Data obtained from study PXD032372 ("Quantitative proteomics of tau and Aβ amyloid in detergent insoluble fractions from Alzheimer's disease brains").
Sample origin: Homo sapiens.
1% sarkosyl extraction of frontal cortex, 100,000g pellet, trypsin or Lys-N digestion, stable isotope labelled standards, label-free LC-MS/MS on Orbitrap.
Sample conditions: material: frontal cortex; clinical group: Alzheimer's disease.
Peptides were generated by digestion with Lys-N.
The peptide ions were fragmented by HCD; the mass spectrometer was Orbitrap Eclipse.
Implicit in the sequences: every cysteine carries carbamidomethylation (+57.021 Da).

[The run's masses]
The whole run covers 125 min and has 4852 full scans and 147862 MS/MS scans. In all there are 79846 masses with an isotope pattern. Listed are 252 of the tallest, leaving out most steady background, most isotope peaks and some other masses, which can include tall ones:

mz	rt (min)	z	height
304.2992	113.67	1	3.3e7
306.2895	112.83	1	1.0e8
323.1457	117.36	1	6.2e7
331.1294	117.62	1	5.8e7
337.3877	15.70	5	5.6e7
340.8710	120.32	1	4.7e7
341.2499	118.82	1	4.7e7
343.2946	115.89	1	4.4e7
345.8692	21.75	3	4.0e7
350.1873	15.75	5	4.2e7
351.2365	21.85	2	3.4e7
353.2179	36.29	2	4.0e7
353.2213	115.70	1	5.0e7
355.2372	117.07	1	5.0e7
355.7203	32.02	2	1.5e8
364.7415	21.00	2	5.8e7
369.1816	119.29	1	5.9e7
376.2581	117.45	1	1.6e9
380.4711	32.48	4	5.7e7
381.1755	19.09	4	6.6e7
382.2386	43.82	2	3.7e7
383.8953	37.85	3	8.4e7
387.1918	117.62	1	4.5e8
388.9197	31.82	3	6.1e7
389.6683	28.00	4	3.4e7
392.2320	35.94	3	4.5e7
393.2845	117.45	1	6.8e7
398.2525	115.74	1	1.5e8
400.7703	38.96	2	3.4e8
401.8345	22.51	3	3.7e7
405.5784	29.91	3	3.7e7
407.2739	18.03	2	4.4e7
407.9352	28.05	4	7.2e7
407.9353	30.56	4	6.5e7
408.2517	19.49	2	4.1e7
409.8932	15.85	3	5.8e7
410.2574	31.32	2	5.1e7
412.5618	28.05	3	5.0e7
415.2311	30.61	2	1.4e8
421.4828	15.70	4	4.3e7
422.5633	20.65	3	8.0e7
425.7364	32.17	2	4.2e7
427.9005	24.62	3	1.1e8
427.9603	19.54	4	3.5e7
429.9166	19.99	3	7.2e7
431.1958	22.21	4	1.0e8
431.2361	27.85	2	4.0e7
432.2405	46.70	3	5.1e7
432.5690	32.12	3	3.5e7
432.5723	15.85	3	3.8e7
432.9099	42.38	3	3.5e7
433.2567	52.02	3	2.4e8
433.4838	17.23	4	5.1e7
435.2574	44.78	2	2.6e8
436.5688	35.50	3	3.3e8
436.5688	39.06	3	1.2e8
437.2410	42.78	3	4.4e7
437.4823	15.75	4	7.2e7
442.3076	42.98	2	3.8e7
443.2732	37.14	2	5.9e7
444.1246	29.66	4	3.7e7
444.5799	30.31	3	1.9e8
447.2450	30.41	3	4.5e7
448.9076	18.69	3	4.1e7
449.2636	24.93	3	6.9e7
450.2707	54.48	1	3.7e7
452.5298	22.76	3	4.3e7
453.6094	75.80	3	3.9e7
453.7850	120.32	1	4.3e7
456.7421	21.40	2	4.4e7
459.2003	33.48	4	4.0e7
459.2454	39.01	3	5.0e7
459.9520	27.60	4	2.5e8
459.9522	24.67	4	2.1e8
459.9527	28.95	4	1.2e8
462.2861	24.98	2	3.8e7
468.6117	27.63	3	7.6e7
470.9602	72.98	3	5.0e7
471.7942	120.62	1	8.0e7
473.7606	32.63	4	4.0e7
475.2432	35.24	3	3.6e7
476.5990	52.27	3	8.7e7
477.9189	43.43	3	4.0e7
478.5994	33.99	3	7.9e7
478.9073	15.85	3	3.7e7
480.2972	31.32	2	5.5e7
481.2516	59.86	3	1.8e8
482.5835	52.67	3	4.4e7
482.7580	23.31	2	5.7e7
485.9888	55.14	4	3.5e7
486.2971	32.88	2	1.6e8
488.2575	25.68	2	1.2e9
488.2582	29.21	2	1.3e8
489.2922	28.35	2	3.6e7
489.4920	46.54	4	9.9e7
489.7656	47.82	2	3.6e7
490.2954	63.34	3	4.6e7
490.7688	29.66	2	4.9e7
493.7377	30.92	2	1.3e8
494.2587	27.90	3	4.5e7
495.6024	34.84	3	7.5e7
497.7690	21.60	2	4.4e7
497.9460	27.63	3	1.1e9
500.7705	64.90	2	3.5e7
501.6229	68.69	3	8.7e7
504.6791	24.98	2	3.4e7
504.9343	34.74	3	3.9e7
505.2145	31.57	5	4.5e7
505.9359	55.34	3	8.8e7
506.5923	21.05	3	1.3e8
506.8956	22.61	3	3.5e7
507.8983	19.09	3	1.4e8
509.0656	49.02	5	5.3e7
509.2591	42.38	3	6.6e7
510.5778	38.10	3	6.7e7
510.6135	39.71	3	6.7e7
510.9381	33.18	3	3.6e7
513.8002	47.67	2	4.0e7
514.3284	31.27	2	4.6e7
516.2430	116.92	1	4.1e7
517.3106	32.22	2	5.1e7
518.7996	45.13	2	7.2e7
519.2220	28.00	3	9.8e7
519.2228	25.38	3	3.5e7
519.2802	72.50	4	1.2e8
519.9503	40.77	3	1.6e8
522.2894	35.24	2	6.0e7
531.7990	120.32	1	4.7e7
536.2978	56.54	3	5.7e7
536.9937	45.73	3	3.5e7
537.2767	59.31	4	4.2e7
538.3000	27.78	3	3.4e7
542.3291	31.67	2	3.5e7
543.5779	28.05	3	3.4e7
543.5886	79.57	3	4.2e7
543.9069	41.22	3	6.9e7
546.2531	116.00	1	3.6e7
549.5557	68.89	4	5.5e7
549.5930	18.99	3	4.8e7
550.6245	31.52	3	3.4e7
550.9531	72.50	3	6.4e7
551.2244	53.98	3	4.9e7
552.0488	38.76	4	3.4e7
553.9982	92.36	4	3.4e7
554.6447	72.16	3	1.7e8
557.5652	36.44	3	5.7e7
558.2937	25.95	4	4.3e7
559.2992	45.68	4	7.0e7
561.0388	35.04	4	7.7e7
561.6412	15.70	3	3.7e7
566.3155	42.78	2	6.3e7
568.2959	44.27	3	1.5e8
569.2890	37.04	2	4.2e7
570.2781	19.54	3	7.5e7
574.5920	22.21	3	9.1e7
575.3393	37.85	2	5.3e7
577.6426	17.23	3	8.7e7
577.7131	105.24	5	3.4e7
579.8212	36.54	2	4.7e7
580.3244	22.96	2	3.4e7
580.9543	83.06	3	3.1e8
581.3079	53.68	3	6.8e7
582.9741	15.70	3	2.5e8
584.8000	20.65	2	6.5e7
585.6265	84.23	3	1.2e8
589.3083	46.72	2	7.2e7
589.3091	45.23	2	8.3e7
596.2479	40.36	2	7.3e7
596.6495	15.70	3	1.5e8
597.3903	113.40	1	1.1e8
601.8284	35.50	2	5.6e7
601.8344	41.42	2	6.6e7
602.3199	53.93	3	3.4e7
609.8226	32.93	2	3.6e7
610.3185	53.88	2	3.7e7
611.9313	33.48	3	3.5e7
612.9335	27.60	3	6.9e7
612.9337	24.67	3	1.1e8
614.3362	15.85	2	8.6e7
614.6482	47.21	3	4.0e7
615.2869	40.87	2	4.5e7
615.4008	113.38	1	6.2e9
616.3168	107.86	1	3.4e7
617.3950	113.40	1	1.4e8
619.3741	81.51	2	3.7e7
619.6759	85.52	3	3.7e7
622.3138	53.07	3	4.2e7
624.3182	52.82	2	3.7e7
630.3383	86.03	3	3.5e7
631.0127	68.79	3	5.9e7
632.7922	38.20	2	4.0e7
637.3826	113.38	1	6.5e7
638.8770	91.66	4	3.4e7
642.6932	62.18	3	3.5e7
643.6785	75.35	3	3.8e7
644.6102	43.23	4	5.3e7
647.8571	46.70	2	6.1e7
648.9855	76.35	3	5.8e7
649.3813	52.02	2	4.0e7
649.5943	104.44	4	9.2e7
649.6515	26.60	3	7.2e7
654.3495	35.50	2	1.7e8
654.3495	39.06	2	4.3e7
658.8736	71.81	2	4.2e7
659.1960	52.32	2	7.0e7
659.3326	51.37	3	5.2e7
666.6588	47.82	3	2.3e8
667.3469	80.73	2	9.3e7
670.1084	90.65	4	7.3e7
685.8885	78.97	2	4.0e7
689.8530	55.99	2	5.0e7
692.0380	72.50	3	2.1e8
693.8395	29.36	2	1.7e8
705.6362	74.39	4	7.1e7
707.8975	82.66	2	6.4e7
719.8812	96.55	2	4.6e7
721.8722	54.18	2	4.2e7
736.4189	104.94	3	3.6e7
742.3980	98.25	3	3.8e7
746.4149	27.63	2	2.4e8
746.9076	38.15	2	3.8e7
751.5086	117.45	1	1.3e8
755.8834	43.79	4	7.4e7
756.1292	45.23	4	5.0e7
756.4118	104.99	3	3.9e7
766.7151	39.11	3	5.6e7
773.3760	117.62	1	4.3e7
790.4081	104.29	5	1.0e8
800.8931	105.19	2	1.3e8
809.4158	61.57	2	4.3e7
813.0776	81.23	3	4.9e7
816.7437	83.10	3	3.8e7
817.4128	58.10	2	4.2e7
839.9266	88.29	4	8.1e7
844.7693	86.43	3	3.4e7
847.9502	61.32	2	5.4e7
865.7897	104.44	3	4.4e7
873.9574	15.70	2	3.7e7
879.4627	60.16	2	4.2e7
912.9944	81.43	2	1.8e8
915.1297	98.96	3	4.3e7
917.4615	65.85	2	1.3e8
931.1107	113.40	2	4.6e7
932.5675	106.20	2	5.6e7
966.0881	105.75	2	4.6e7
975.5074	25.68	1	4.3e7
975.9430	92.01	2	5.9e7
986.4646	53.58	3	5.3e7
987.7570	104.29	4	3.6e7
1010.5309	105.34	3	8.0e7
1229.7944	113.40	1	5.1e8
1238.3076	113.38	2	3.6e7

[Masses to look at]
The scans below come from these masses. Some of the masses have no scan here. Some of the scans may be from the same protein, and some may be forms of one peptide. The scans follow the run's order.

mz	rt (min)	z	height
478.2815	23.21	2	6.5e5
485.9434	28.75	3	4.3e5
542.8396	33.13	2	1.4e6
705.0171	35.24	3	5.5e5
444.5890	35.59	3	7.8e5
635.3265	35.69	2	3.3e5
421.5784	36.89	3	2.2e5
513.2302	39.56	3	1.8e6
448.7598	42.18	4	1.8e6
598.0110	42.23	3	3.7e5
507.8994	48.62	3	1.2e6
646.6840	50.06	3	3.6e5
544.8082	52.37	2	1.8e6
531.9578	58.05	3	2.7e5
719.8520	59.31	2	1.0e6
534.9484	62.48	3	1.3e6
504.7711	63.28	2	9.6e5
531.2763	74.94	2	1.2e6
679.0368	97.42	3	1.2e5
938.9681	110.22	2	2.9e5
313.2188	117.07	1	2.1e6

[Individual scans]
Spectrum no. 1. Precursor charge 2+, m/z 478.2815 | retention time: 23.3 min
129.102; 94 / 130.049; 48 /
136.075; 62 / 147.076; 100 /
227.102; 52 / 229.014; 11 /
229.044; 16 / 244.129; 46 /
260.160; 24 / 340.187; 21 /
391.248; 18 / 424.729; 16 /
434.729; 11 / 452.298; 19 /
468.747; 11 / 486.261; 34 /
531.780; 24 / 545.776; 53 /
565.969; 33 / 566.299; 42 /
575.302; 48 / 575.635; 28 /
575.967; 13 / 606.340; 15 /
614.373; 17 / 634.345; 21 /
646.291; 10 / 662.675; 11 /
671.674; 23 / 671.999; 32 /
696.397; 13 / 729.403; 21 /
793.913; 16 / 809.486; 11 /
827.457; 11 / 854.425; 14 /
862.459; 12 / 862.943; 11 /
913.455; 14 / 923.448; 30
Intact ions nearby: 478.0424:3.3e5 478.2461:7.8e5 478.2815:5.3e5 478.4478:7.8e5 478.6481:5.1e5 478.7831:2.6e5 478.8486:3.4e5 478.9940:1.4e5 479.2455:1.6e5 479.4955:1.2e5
Assignments:
y1 147.076
y2 260.160
y4 486.261
y7 827.457
b6 696.397
b7 809.486
y1-NH3 130.049
b4-H2O 452.298
b6-NH3^2 340.187
Putative peptide: KNKVPELQ
Assignment confidence: 0.98
Not ruled out: n/a
From: Cytochrome c oxidase subunit 7A2-like, mitochondrial (COX7A2L, O14548)

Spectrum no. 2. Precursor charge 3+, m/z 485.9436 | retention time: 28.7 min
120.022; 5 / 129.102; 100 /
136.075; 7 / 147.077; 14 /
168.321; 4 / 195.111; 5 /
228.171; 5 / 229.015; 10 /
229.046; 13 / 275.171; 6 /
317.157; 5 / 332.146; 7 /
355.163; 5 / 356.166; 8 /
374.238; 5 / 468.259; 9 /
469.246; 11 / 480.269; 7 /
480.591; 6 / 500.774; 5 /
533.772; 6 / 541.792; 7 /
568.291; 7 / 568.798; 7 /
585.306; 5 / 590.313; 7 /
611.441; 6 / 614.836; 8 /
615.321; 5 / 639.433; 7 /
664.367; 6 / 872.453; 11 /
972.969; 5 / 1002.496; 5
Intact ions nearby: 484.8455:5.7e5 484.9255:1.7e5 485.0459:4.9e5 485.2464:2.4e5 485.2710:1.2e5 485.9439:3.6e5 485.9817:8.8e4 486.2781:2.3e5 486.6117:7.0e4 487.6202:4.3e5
Assignments:
y2 147.077
y3 275.171
y4 374.238
y6 590.313
y9 872.453
y10^2 500.774
y12^2 614.836
y13^2 664.367
b2 228.171
b10^2 541.792
precursor-NH3^3 480.269
Putative peptide: KVDLKGPQTDVKGA
Assignment confidence: 0.99
Not ruled out: n/a
From: Protein AHNAK2 (AHNAK2, Q8IVF2)

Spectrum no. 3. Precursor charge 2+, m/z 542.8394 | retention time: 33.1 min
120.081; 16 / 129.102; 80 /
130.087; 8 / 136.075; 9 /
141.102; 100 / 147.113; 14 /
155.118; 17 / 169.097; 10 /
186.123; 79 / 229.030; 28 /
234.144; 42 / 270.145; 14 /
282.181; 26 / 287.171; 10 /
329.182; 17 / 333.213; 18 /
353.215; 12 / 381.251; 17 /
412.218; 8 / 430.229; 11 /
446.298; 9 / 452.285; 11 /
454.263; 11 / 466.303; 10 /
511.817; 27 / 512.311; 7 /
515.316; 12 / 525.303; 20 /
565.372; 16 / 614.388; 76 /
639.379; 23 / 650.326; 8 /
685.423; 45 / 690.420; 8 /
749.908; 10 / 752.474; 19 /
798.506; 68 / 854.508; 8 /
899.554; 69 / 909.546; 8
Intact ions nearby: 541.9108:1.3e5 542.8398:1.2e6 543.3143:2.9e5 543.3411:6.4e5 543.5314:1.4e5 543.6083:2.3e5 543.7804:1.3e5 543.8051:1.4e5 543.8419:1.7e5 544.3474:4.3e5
Assignments:
y3 333.213
y4 446.298
y8 899.554
b2 186.123
b6 639.379
b7 752.474
b2-NH3 169.097
internal-PKLD 454.263
Putative peptide: KGPKLDLKVS
Assignment confidence: 0.90
Not ruled out: n/a
From: Protein AHNAK2 (AHNAK2, Q8IVF2)

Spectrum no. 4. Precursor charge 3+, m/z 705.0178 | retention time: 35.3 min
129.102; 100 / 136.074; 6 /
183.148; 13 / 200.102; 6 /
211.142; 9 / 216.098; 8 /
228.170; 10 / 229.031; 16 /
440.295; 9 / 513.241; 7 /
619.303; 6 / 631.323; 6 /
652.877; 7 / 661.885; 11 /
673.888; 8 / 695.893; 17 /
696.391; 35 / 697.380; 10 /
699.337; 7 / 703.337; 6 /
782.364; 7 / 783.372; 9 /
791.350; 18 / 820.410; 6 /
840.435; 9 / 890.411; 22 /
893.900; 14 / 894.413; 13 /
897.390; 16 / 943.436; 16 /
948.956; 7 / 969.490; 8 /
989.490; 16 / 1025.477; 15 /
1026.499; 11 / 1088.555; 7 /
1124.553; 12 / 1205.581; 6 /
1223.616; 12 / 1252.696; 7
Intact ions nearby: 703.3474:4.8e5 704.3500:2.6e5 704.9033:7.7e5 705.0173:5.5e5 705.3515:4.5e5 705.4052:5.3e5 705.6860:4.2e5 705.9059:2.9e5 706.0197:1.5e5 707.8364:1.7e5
Assignments:
y6 619.303
y7 782.364
y8 897.390
y9 1025.477
y9^2 513.241
y10 1124.553
y11 1223.616
y16^2 893.900
y17^2 943.436
b2 228.170
b6 631.323
b7 791.350
b8 890.411
b9 989.490
b10 1088.555
b15^2 840.435
y2-H2O 200.102
b2-NH3 211.142
precursor-NH3^3 699.337
internal-SQ 216.098
Imm-Y 136.074
Putative peptide: KVVGCSCVVVKDYGKESQA
Assignment confidence: 0.99
Not ruled out: n/a
From: Small ribosomal subunit protein eS12 (RPS12, P25398)

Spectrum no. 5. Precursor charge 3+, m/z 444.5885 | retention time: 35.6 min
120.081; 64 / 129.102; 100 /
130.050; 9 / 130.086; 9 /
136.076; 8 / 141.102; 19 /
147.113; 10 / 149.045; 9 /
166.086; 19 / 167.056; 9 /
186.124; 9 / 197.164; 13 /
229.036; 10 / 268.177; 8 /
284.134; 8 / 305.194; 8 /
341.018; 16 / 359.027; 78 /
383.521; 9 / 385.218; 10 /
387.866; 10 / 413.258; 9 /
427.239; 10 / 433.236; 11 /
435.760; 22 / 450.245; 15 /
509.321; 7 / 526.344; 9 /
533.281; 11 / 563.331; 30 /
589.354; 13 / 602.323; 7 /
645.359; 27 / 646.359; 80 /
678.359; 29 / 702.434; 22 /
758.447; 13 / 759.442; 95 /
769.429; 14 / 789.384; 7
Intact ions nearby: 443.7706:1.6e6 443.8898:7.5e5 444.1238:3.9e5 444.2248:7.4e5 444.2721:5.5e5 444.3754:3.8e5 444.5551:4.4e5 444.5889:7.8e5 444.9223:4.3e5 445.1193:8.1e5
Assignments:
y1 166.086
y4 450.245
y5 563.331
y6 678.359
b5 526.344
b7 769.429
b7^2 385.218
y7-NH3 789.384
b2-NH3 268.177
b5-NH3 509.321
Imm-F 120.081
Putative peptide: KRIAGQDLRAGF
Assignment confidence: 0.99
Not ruled out: n/a
From: Leucine-rich repeat-containing protein 40 (LRRC40, Q9H9A6)

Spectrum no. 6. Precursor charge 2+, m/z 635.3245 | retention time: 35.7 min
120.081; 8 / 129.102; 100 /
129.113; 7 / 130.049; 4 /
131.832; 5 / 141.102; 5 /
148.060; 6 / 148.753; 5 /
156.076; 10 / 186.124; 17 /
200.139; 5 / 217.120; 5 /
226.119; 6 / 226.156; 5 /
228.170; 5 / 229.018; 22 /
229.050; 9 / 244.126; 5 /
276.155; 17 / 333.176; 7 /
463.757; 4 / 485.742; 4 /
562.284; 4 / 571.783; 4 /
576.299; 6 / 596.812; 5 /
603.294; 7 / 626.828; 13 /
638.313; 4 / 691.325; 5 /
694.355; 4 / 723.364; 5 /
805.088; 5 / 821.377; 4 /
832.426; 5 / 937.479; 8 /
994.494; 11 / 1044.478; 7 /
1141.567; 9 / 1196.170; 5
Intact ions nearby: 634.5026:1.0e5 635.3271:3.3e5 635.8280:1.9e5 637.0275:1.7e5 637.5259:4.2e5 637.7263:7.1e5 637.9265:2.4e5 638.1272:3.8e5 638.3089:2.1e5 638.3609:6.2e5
Assignments:
y1 148.060
y2 276.155
y3 333.176
y6 576.299
y7 723.364
y11 1141.567
b2 226.156
b6 694.355
b9 937.479
b10 994.494
y1-H2O 130.049
y11-H2O^2 562.284
b8-NH3 821.377
Imm-F 120.081
Putative peptide: KPSYAFGSVGKE
Assignment confidence: 0.99
Not ruled out: n/a
From: Peptidyl-prolyl cis-trans isomerase FKBP4 (FKBP4, Q02790)

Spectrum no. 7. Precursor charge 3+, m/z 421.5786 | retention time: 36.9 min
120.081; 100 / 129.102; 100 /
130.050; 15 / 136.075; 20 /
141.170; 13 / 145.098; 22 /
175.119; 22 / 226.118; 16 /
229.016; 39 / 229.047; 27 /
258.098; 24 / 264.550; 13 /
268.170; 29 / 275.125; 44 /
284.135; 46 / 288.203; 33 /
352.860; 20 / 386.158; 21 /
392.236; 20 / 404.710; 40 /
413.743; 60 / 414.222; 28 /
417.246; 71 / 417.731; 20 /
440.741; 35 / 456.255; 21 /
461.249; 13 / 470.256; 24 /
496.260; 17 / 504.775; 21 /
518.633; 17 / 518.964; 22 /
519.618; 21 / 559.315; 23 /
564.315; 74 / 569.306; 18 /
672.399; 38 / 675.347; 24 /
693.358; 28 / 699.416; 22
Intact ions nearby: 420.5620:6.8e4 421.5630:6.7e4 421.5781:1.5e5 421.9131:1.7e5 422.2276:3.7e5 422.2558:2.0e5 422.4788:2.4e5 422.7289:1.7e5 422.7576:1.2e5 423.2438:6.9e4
Assignments:
y1 175.119
y2 288.203
y3 417.246
y4 564.315
y5 693.358
b6 699.416
y5-H2O 675.347
Imm-F 120.081
Putative peptide: KRLATEFELR
Assignment confidence: 0.98
Not ruled out: n/a
From: CCR4-NOT transcription complex subunit 1 (CNOT1, A5YKK6)

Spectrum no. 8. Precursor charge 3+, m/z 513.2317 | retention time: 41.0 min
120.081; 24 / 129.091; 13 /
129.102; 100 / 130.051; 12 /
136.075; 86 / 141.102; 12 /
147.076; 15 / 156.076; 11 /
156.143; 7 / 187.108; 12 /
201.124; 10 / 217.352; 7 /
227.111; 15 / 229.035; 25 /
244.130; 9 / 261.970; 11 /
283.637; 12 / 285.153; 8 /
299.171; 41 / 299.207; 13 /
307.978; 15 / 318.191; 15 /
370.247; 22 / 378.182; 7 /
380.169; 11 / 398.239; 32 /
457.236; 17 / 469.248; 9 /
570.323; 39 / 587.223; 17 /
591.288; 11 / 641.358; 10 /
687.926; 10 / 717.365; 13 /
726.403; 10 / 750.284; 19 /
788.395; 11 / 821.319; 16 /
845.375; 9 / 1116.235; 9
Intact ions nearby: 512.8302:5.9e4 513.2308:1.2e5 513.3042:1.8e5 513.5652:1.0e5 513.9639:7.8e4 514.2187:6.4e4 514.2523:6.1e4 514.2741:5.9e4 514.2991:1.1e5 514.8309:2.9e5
Assignments:
y2 227.111
y5 587.223
y6 750.284
y7 821.319
b5 457.236
b6 570.323
b7 717.365
b8 788.395
Imm-Y 136.075
Putative peptide: KAAADLM[+15.9949]AYCEAHA
Assignment confidence: 0.90
Not ruled out: n/a
From: Guanine nucleotide-binding protein G(I)/G(S)/G(O) subunit gamma-2 (GNG2, P59768)

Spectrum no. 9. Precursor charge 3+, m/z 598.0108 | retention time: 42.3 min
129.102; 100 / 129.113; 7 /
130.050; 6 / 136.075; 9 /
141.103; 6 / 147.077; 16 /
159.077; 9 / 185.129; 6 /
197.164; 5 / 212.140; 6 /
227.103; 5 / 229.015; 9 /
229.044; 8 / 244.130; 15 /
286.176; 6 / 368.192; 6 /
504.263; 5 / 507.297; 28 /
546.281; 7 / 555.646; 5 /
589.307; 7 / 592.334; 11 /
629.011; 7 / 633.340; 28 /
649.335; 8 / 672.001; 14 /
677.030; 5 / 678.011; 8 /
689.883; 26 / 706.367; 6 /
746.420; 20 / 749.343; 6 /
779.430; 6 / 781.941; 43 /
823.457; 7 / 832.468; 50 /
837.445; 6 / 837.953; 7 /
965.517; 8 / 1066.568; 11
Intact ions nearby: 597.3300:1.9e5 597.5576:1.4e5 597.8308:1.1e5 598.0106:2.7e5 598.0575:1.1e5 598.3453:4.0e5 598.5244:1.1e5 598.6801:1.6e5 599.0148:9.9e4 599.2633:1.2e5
Assignments:
y10^2 507.297
y12^2 633.340
y13^2 689.883
y14^2 746.420
y15^2 781.941
y16^2 832.468
y16-H2O^2 823.457
b2-H2O 212.140
precursor-NH3^3 592.334
internal-AL 185.129
internal-TAL 286.176
Imm-R 129.113
Putative peptide: KTALIHDGLARGIREAA
Assignment confidence: 0.90
Not ruled out: n/a
From: Small ribosomal subunit protein eS12 (RPS12, P25398)

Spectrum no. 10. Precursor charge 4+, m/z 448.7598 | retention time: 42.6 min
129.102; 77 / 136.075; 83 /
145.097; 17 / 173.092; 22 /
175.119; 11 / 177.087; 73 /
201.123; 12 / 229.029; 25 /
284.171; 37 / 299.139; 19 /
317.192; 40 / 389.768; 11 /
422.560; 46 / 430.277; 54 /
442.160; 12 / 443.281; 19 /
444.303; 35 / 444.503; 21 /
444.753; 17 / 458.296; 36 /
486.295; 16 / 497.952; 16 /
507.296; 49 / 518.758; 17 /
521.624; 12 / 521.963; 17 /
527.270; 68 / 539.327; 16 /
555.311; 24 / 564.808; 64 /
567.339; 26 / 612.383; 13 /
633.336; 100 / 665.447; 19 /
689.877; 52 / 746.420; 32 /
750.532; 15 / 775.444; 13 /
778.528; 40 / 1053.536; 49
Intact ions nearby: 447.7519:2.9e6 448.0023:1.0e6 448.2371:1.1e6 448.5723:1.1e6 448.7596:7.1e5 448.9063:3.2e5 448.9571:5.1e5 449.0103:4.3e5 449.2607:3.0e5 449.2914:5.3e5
Same neutral mass as scan 9, at another charge and at about the same time. Shared peaks include that scan's y10^2, y12^2, y13^2 and y14^2.
Assignments:
y10^2 507.296
y11^2 564.808
y12^2 633.336
y12^3 422.560
y13^2 689.877
y14^2 746.420
y14^3 497.952
y15^3 521.624
y16^3 555.311
precursor-NH3^4 444.503
precursor-NH3^4 M+1 444.753
y15^3 M+1 521.963
Putative peptide: KTALIHDGLARGIREAA
Assignment confidence: 0.99
Not ruled out: n/a
From: Small ribosomal subunit protein eS12 (RPS12, P25398)
Probably co-isolated: KVRLPALHIAAR [z=3] - y1 175.119, y3 317.192, y4 430.277, b6 665.447, b7 778.528

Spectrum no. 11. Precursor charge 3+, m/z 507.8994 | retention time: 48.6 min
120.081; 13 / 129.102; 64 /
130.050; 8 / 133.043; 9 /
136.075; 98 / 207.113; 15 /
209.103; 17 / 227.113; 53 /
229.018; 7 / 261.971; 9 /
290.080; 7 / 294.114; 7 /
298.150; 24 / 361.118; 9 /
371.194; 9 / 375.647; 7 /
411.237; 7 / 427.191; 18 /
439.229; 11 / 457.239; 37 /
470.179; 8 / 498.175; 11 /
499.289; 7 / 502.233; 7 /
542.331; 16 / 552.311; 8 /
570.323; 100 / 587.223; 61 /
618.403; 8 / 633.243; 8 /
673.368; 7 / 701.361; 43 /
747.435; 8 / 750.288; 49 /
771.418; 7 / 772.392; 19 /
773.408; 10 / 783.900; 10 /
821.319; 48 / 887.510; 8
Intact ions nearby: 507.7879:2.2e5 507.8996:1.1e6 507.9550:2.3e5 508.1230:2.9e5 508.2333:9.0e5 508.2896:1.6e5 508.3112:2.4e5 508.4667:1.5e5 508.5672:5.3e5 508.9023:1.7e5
Relative to scan 8, this peptide measures about 16.00 Da lighter. The peaks in common include scan 8's b5, b6, y2, y5, y6 and y7. Shifted by that mass: scan 8's b7 to 701.361, b8 to 772.392.
Assignments:
y2 227.113
y3 298.150
y4 427.191
y5 587.223
y5^2 294.114
y6 750.288
y6^2 375.647
y7 821.319
b5 457.239
b6 570.323
b7 701.361
b8 772.392
y2-H2O 209.103
b5-H2O 439.229
b6-H2O 552.311
a6 542.331
a7 673.368
internal-CE 290.080
internal-CEA 361.118
internal-AADL 371.194
internal-CEAH 498.175
Imm-C(cam) 133.043
Imm-Y 136.075
Putative peptide: KAAADLMAYCEAHA
Assignment confidence: 0.99
Not ruled out: n/a
From: Guanine nucleotide-binding protein G(I)/G(S)/G(O) subunit gamma-2 (GNG2, P59768)

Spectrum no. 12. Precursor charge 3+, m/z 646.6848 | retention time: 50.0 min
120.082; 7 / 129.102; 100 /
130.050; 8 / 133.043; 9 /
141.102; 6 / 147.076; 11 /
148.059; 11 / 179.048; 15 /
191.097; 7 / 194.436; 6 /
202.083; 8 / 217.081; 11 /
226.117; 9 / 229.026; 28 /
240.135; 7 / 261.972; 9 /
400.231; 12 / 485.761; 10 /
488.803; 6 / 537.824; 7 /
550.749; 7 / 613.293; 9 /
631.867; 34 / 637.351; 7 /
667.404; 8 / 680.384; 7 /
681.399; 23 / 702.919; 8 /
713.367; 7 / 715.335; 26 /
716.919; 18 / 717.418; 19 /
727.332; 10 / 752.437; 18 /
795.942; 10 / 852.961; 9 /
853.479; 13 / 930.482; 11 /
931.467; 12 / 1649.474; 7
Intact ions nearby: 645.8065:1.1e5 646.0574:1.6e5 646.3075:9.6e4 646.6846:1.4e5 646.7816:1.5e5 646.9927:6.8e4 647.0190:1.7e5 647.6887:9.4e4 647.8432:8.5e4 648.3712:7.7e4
Assignments:
b11^2 631.867
b12^2 681.399
b13^2 716.919
b14^2 752.437
b15^2 795.942
b17^2 852.961
y2-NH3 217.081
b2-H2O 240.135
internal-SGG 202.083
b13^2 M+1 717.418
Putative peptide: KEAPLQRLTPQVAASGGQS
Assignment confidence: 0.90
Not ruled out: n/a
From: Serine/threonine-protein phosphatase 2A 56 kDa regulatory subunit beta isoform (PPP2R5B, Q15173)

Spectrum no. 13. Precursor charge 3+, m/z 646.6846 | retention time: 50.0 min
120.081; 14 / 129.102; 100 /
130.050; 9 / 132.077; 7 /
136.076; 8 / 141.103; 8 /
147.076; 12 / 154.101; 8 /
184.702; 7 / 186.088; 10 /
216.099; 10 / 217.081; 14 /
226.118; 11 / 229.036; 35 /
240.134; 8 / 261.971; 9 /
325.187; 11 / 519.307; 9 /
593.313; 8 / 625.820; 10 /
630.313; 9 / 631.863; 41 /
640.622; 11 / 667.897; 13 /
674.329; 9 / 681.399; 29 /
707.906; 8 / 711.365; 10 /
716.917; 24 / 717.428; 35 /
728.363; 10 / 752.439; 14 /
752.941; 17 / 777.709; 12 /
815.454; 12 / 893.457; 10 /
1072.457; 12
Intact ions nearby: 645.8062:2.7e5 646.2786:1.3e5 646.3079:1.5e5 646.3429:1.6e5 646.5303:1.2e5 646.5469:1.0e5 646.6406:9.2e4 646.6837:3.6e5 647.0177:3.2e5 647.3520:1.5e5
The same precursor as scan 12 and at about the same time. The peaks in common include scan 12's b11^2, b12^2, b13^2 and b14^2.
Assignments:
b9^2 519.307
b11^2 631.863
b12^2 681.399
b13^2 716.917
b14^2 752.439
y2-H2O 216.099
y2-NH3 217.081
b2-H2O 240.134
b6-H2O^2 325.187
b13-H2O^2 707.906
b16-H2O^2 815.454
b14^2 M+1 752.941
Putative peptide: KEAPLQRLTPQVAASGGQS
Assignment confidence: 0.90
Not ruled out: n/a
From: Serine/threonine-protein phosphatase 2A 56 kDa regulatory subunit beta isoform (PPP2R5B, Q15173)

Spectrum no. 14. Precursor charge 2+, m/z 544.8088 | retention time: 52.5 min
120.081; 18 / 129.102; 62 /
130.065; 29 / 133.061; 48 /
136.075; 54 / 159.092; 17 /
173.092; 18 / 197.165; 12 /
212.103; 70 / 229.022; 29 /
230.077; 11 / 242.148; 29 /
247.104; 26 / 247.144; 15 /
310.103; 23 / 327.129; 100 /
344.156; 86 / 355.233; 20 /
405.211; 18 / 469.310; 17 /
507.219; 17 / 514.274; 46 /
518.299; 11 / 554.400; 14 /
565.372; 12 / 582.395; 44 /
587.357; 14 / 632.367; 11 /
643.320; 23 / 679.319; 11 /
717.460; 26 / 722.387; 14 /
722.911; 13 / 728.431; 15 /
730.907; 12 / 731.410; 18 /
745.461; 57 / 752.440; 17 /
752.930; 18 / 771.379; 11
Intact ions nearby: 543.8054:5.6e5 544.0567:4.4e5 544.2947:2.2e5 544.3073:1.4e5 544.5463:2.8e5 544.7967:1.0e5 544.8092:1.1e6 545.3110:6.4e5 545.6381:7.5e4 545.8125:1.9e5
Assignments:
y1 133.061
y2 247.104
y3 344.156
y4 507.219
b4 469.310
b5 582.395
b6 745.461
y2-NH3 230.077
y3-NH3 327.129
b5-NH3 565.372
b6-NH3 728.431
a5 554.400
a6 717.460
internal-PN 212.103
internal-LQ 242.148
internal-LQL 355.233
internal-QLY 405.211
internal-LQLY 518.299
Imm-Y 136.075
Putative peptide: KVLQLYPNN
Assignment confidence: 0.99
Not ruled out: n/a
From: Peptidyl-prolyl cis-trans isomerase FKBP4 (FKBP4, Q02790)

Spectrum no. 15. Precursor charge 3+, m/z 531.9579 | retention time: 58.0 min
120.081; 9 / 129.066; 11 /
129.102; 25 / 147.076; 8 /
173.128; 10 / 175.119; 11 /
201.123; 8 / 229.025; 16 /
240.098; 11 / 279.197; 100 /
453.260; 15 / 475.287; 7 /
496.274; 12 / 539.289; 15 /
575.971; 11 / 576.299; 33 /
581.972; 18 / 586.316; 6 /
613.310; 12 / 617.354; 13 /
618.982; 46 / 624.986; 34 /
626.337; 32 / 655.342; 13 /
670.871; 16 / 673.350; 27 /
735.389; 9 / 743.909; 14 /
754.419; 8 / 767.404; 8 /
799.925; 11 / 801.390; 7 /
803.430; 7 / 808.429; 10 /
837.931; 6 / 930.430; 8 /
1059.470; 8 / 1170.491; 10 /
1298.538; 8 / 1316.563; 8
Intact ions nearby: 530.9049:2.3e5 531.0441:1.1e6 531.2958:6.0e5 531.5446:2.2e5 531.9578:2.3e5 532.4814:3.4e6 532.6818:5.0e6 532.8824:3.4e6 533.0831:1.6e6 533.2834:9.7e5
Assignments:
y1 175.119
y5 617.354
y6 754.419
y11^2 626.337
Putative peptide: KDVPASELHELLSR
Assignment confidence: 0.90
Not ruled out: n/a
From: Serine/threonine-protein phosphatase 2A 56 kDa regulatory subunit beta isoform (PPP2R5B, Q15173)

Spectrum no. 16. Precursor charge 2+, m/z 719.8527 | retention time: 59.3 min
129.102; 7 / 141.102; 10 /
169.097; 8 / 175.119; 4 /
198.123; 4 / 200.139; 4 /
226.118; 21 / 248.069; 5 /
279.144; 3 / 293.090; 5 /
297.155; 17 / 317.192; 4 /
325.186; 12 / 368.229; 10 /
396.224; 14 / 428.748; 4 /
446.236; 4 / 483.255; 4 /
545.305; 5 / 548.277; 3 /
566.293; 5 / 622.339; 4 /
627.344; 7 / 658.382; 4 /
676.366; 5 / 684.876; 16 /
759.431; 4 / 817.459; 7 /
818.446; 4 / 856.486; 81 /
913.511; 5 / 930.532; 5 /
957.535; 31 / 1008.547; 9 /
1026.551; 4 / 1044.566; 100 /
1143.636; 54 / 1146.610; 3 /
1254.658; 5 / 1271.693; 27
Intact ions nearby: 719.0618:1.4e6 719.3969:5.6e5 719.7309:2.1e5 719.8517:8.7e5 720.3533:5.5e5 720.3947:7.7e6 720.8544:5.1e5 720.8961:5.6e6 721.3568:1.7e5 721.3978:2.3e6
Assignments:
y2 293.090
b8 817.459
b9 930.532
b11 1146.610
b9-NH3 913.511
Putative peptide: KLQAFSAAIESCN
Assignment confidence: 0.90
Not ruled out: n/a
From: Peptidyl-prolyl cis-trans isomerase FKBP4 (FKBP4, Q02790)

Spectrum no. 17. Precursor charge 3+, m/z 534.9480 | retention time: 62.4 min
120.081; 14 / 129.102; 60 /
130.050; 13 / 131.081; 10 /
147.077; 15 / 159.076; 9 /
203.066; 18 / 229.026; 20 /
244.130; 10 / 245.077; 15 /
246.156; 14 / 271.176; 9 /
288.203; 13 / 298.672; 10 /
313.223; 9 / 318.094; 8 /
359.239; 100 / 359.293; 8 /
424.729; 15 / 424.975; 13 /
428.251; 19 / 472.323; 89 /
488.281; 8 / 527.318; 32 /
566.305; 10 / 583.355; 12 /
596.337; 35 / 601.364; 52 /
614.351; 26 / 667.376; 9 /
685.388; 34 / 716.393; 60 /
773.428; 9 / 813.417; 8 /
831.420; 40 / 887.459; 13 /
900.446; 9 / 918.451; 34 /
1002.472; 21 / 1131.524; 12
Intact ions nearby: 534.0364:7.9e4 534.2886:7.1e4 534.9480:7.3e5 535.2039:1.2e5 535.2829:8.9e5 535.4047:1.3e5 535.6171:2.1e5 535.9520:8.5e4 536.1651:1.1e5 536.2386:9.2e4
Assignments:
y2 288.203
y3 359.239
y4 472.323
y5 601.364
y6 716.393
y7 831.420
y8 918.451
b3 313.223
b4 428.251
b5 527.318
b6 614.351
b7 685.388
b10 1002.472
b11 1131.524
y2-NH3 271.176
y5-H2O 583.355
y8-H2O 900.446
b6-H2O 596.337
b6-H2O^2 298.672
b7-H2O 667.376
internal-SA-CO 131.081
internal-SA 159.076
internal-SD 203.066
internal-DE 245.077
internal-SDD 318.094
Putative peptide: KALDVSASDDEIARL
Assignment confidence: 0.99
Not ruled out: n/a
From: Acylamino-acid-releasing enzyme (APEH, P13798)

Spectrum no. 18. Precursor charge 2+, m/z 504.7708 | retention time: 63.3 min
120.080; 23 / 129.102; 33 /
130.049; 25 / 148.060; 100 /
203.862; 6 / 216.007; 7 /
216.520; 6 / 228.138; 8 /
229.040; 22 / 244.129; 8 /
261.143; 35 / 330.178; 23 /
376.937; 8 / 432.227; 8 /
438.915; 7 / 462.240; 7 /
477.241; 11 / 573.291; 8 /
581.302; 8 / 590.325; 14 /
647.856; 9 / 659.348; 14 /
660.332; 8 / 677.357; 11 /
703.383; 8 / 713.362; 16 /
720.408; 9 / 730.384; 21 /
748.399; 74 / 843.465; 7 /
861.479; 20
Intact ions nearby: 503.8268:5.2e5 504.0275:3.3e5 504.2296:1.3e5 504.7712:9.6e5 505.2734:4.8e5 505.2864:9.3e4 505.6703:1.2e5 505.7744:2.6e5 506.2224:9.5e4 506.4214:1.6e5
Assignments:
y1 148.060
y2 261.143
b4 477.241
b5 590.325
b6 677.357
b7 748.399
b8 861.479
y1-H2O 130.049
b5-NH3 573.291
b6-H2O 659.348
b6-NH3 660.332
b6-H2O^2 330.178
b7-H2O 730.384
b8-H2O 843.465
Imm-F 120.080
Putative peptide: KSFNLSALE
Assignment confidence: 0.99
Not ruled out: n/a
From: Acylamino-acid-releasing enzyme (APEH, P13798)

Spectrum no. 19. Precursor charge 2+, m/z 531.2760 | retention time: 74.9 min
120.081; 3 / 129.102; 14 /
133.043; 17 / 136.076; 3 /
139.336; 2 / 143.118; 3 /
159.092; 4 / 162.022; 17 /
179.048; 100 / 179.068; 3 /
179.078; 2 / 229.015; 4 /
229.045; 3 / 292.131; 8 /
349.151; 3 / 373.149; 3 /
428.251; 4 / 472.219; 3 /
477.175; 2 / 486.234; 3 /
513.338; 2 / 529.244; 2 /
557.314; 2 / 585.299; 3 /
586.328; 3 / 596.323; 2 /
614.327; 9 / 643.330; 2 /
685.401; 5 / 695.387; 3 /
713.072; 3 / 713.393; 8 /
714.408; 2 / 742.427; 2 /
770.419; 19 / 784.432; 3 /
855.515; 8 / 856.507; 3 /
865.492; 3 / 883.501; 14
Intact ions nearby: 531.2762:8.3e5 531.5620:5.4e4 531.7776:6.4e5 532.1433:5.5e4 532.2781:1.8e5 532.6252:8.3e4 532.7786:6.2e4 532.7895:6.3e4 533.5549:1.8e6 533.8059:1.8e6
Assignments:
y1 179.048
y2 292.131
y3 349.151
b4 428.251
b5 614.327
b6 713.393
b7 770.419
b8 883.501
b5-H2O 596.323
b6-H2O 695.387
b8-H2O 865.492
a5 586.328
a6 685.401
a7 742.427
internal-GEW 373.149
internal-GEWV 472.219
internal-LGEW 486.234
Imm-C(cam) 133.043
Imm-W 159.092
Putative peptide: KLGEWVGLC
Assignment confidence: 0.99
Not ruled out: n/a
From: Small ribosomal subunit protein eS12 (RPS12, P25398)

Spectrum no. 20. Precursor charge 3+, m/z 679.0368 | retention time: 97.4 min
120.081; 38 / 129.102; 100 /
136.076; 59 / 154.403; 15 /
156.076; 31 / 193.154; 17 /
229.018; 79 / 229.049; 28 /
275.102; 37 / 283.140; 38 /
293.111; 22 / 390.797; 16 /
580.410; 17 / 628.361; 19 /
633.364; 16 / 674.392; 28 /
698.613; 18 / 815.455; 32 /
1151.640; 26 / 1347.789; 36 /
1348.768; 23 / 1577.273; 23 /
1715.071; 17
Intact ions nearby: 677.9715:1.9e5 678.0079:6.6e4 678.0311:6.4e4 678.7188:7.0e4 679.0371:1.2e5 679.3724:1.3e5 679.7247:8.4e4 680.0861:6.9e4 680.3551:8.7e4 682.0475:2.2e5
Assignments:
y1 156.076
y10 1151.640
y12 1347.789
y12^2 674.392
y15^2 815.455
b2 293.111
b2-H2O 275.102
internal-PGQ 283.140
Imm-Y 136.076
Putative peptide: [+42.0106]-SYIPGQPVTAVVQRVEIH
Assignment confidence: 0.90
Not ruled out: n/a
From: Tax1-binding protein 3 (TAX1BP3, O14907)

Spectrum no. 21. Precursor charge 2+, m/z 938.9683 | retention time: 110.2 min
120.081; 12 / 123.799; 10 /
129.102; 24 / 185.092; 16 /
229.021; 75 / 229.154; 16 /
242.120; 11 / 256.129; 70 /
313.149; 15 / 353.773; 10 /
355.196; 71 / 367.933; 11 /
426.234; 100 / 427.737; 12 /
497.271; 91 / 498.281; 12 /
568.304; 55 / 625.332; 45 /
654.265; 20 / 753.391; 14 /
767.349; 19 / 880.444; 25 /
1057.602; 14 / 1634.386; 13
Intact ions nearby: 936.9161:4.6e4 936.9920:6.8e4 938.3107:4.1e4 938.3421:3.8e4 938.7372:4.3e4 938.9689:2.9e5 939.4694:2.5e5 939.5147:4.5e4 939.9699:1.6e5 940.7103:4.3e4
Assignments:
y2 229.154
b2 185.092
b3 256.129
b4 355.196
b5 426.234
b6 497.271
b7 568.304
b8 625.332
b10 753.391
y8-H2O 880.444
internal-PQS 313.149
Putative peptide: [+42.0106]-AAAVAAAGAGEPQSPDELLP
Assignment confidence: 0.90
Not ruled out: n/a
From: Mitochondrial import receptor subunit TOM22 homolog (TOMM22, Q9NS69)

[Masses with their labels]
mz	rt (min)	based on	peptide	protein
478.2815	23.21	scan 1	KNKVPELQ	COX7A2L
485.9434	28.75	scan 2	KVDLKGPQTDVKGA	AHNAK2
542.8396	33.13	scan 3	KGPKLDLKVS	AHNAK2
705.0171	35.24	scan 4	KVVGCSCVVVKDYGKESQA	RPS12
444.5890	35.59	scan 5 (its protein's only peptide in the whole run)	KRIAGQDLRAGF	LRRC40 (rests on one peptide)
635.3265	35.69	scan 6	KPSYAFGSVGKE	FKBP4
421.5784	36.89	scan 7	KRLATEFELR	CNOT1
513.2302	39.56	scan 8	KAAADLM[+15.9949]AYCEAHA	GNG2
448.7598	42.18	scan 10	KTALIHDGLARGIREAA	RPS12
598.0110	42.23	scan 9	KTALIHDGLARGIREAA	RPS12
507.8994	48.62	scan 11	KAAADLMAYCEAHA	GNG2
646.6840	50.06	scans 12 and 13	KEAPLQRLTPQVAASGGQS	PPP2R5B
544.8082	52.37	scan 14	KVLQLYPNN	FKBP4
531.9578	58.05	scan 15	KDVPASELHELLSR	PPP2R5B
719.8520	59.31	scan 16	KLQAFSAAIESCN	FKBP4
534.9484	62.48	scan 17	KALDVSASDDEIARL	APEH
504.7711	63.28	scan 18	KSFNLSALE	APEH
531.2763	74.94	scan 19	KLGEWVGLC	RPS12
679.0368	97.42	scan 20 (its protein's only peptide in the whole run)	[+42.0106]-SYIPGQPVTAVVQRVEIH	TAX1BP3 (rests on one peptide)
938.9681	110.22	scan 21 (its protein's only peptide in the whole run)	[+42.0106]-AAAVAAAGAGEPQSPDELLP	TOMM22 (rests on one peptide)
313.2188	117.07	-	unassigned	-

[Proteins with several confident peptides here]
- Scans 2 and 3: 2 peptides of Protein AHNAK2 (AHNAK2, Q8IVF2). These scans cover residues 1918-1931 and 3744-3753 of its 5795 residues.
- Scans 4, 9, 10 and 19: 3 peptides of Small ribosomal subunit protein eS12 (RPS12, P25398). These scans cover residues 23-39, 84-92 and 102-120 of its 132 residues.
- Scans 6, 14 and 16: 3 peptides of Peptidyl-prolyl cis-trans isomerase FKBP4 (FKBP4, Q02790). These scans cover residues 222-233, 331-343 and 378-386 of its 459 residues.
- Scans 12, 13 and 15: 2 peptides of Serine/threonine-protein phosphatase 2A 56 kDa regulatory subunit beta isoform (PPP2R5B, Q15173). These scans cover residues 66-79 and 479-497 of its 497 residues.
- Scans 17 and 18: 2 peptides of Acylamino-acid-releasing enzyme (APEH, P13798). These scans cover residues 131-139 and 180-194 of its 732 residues.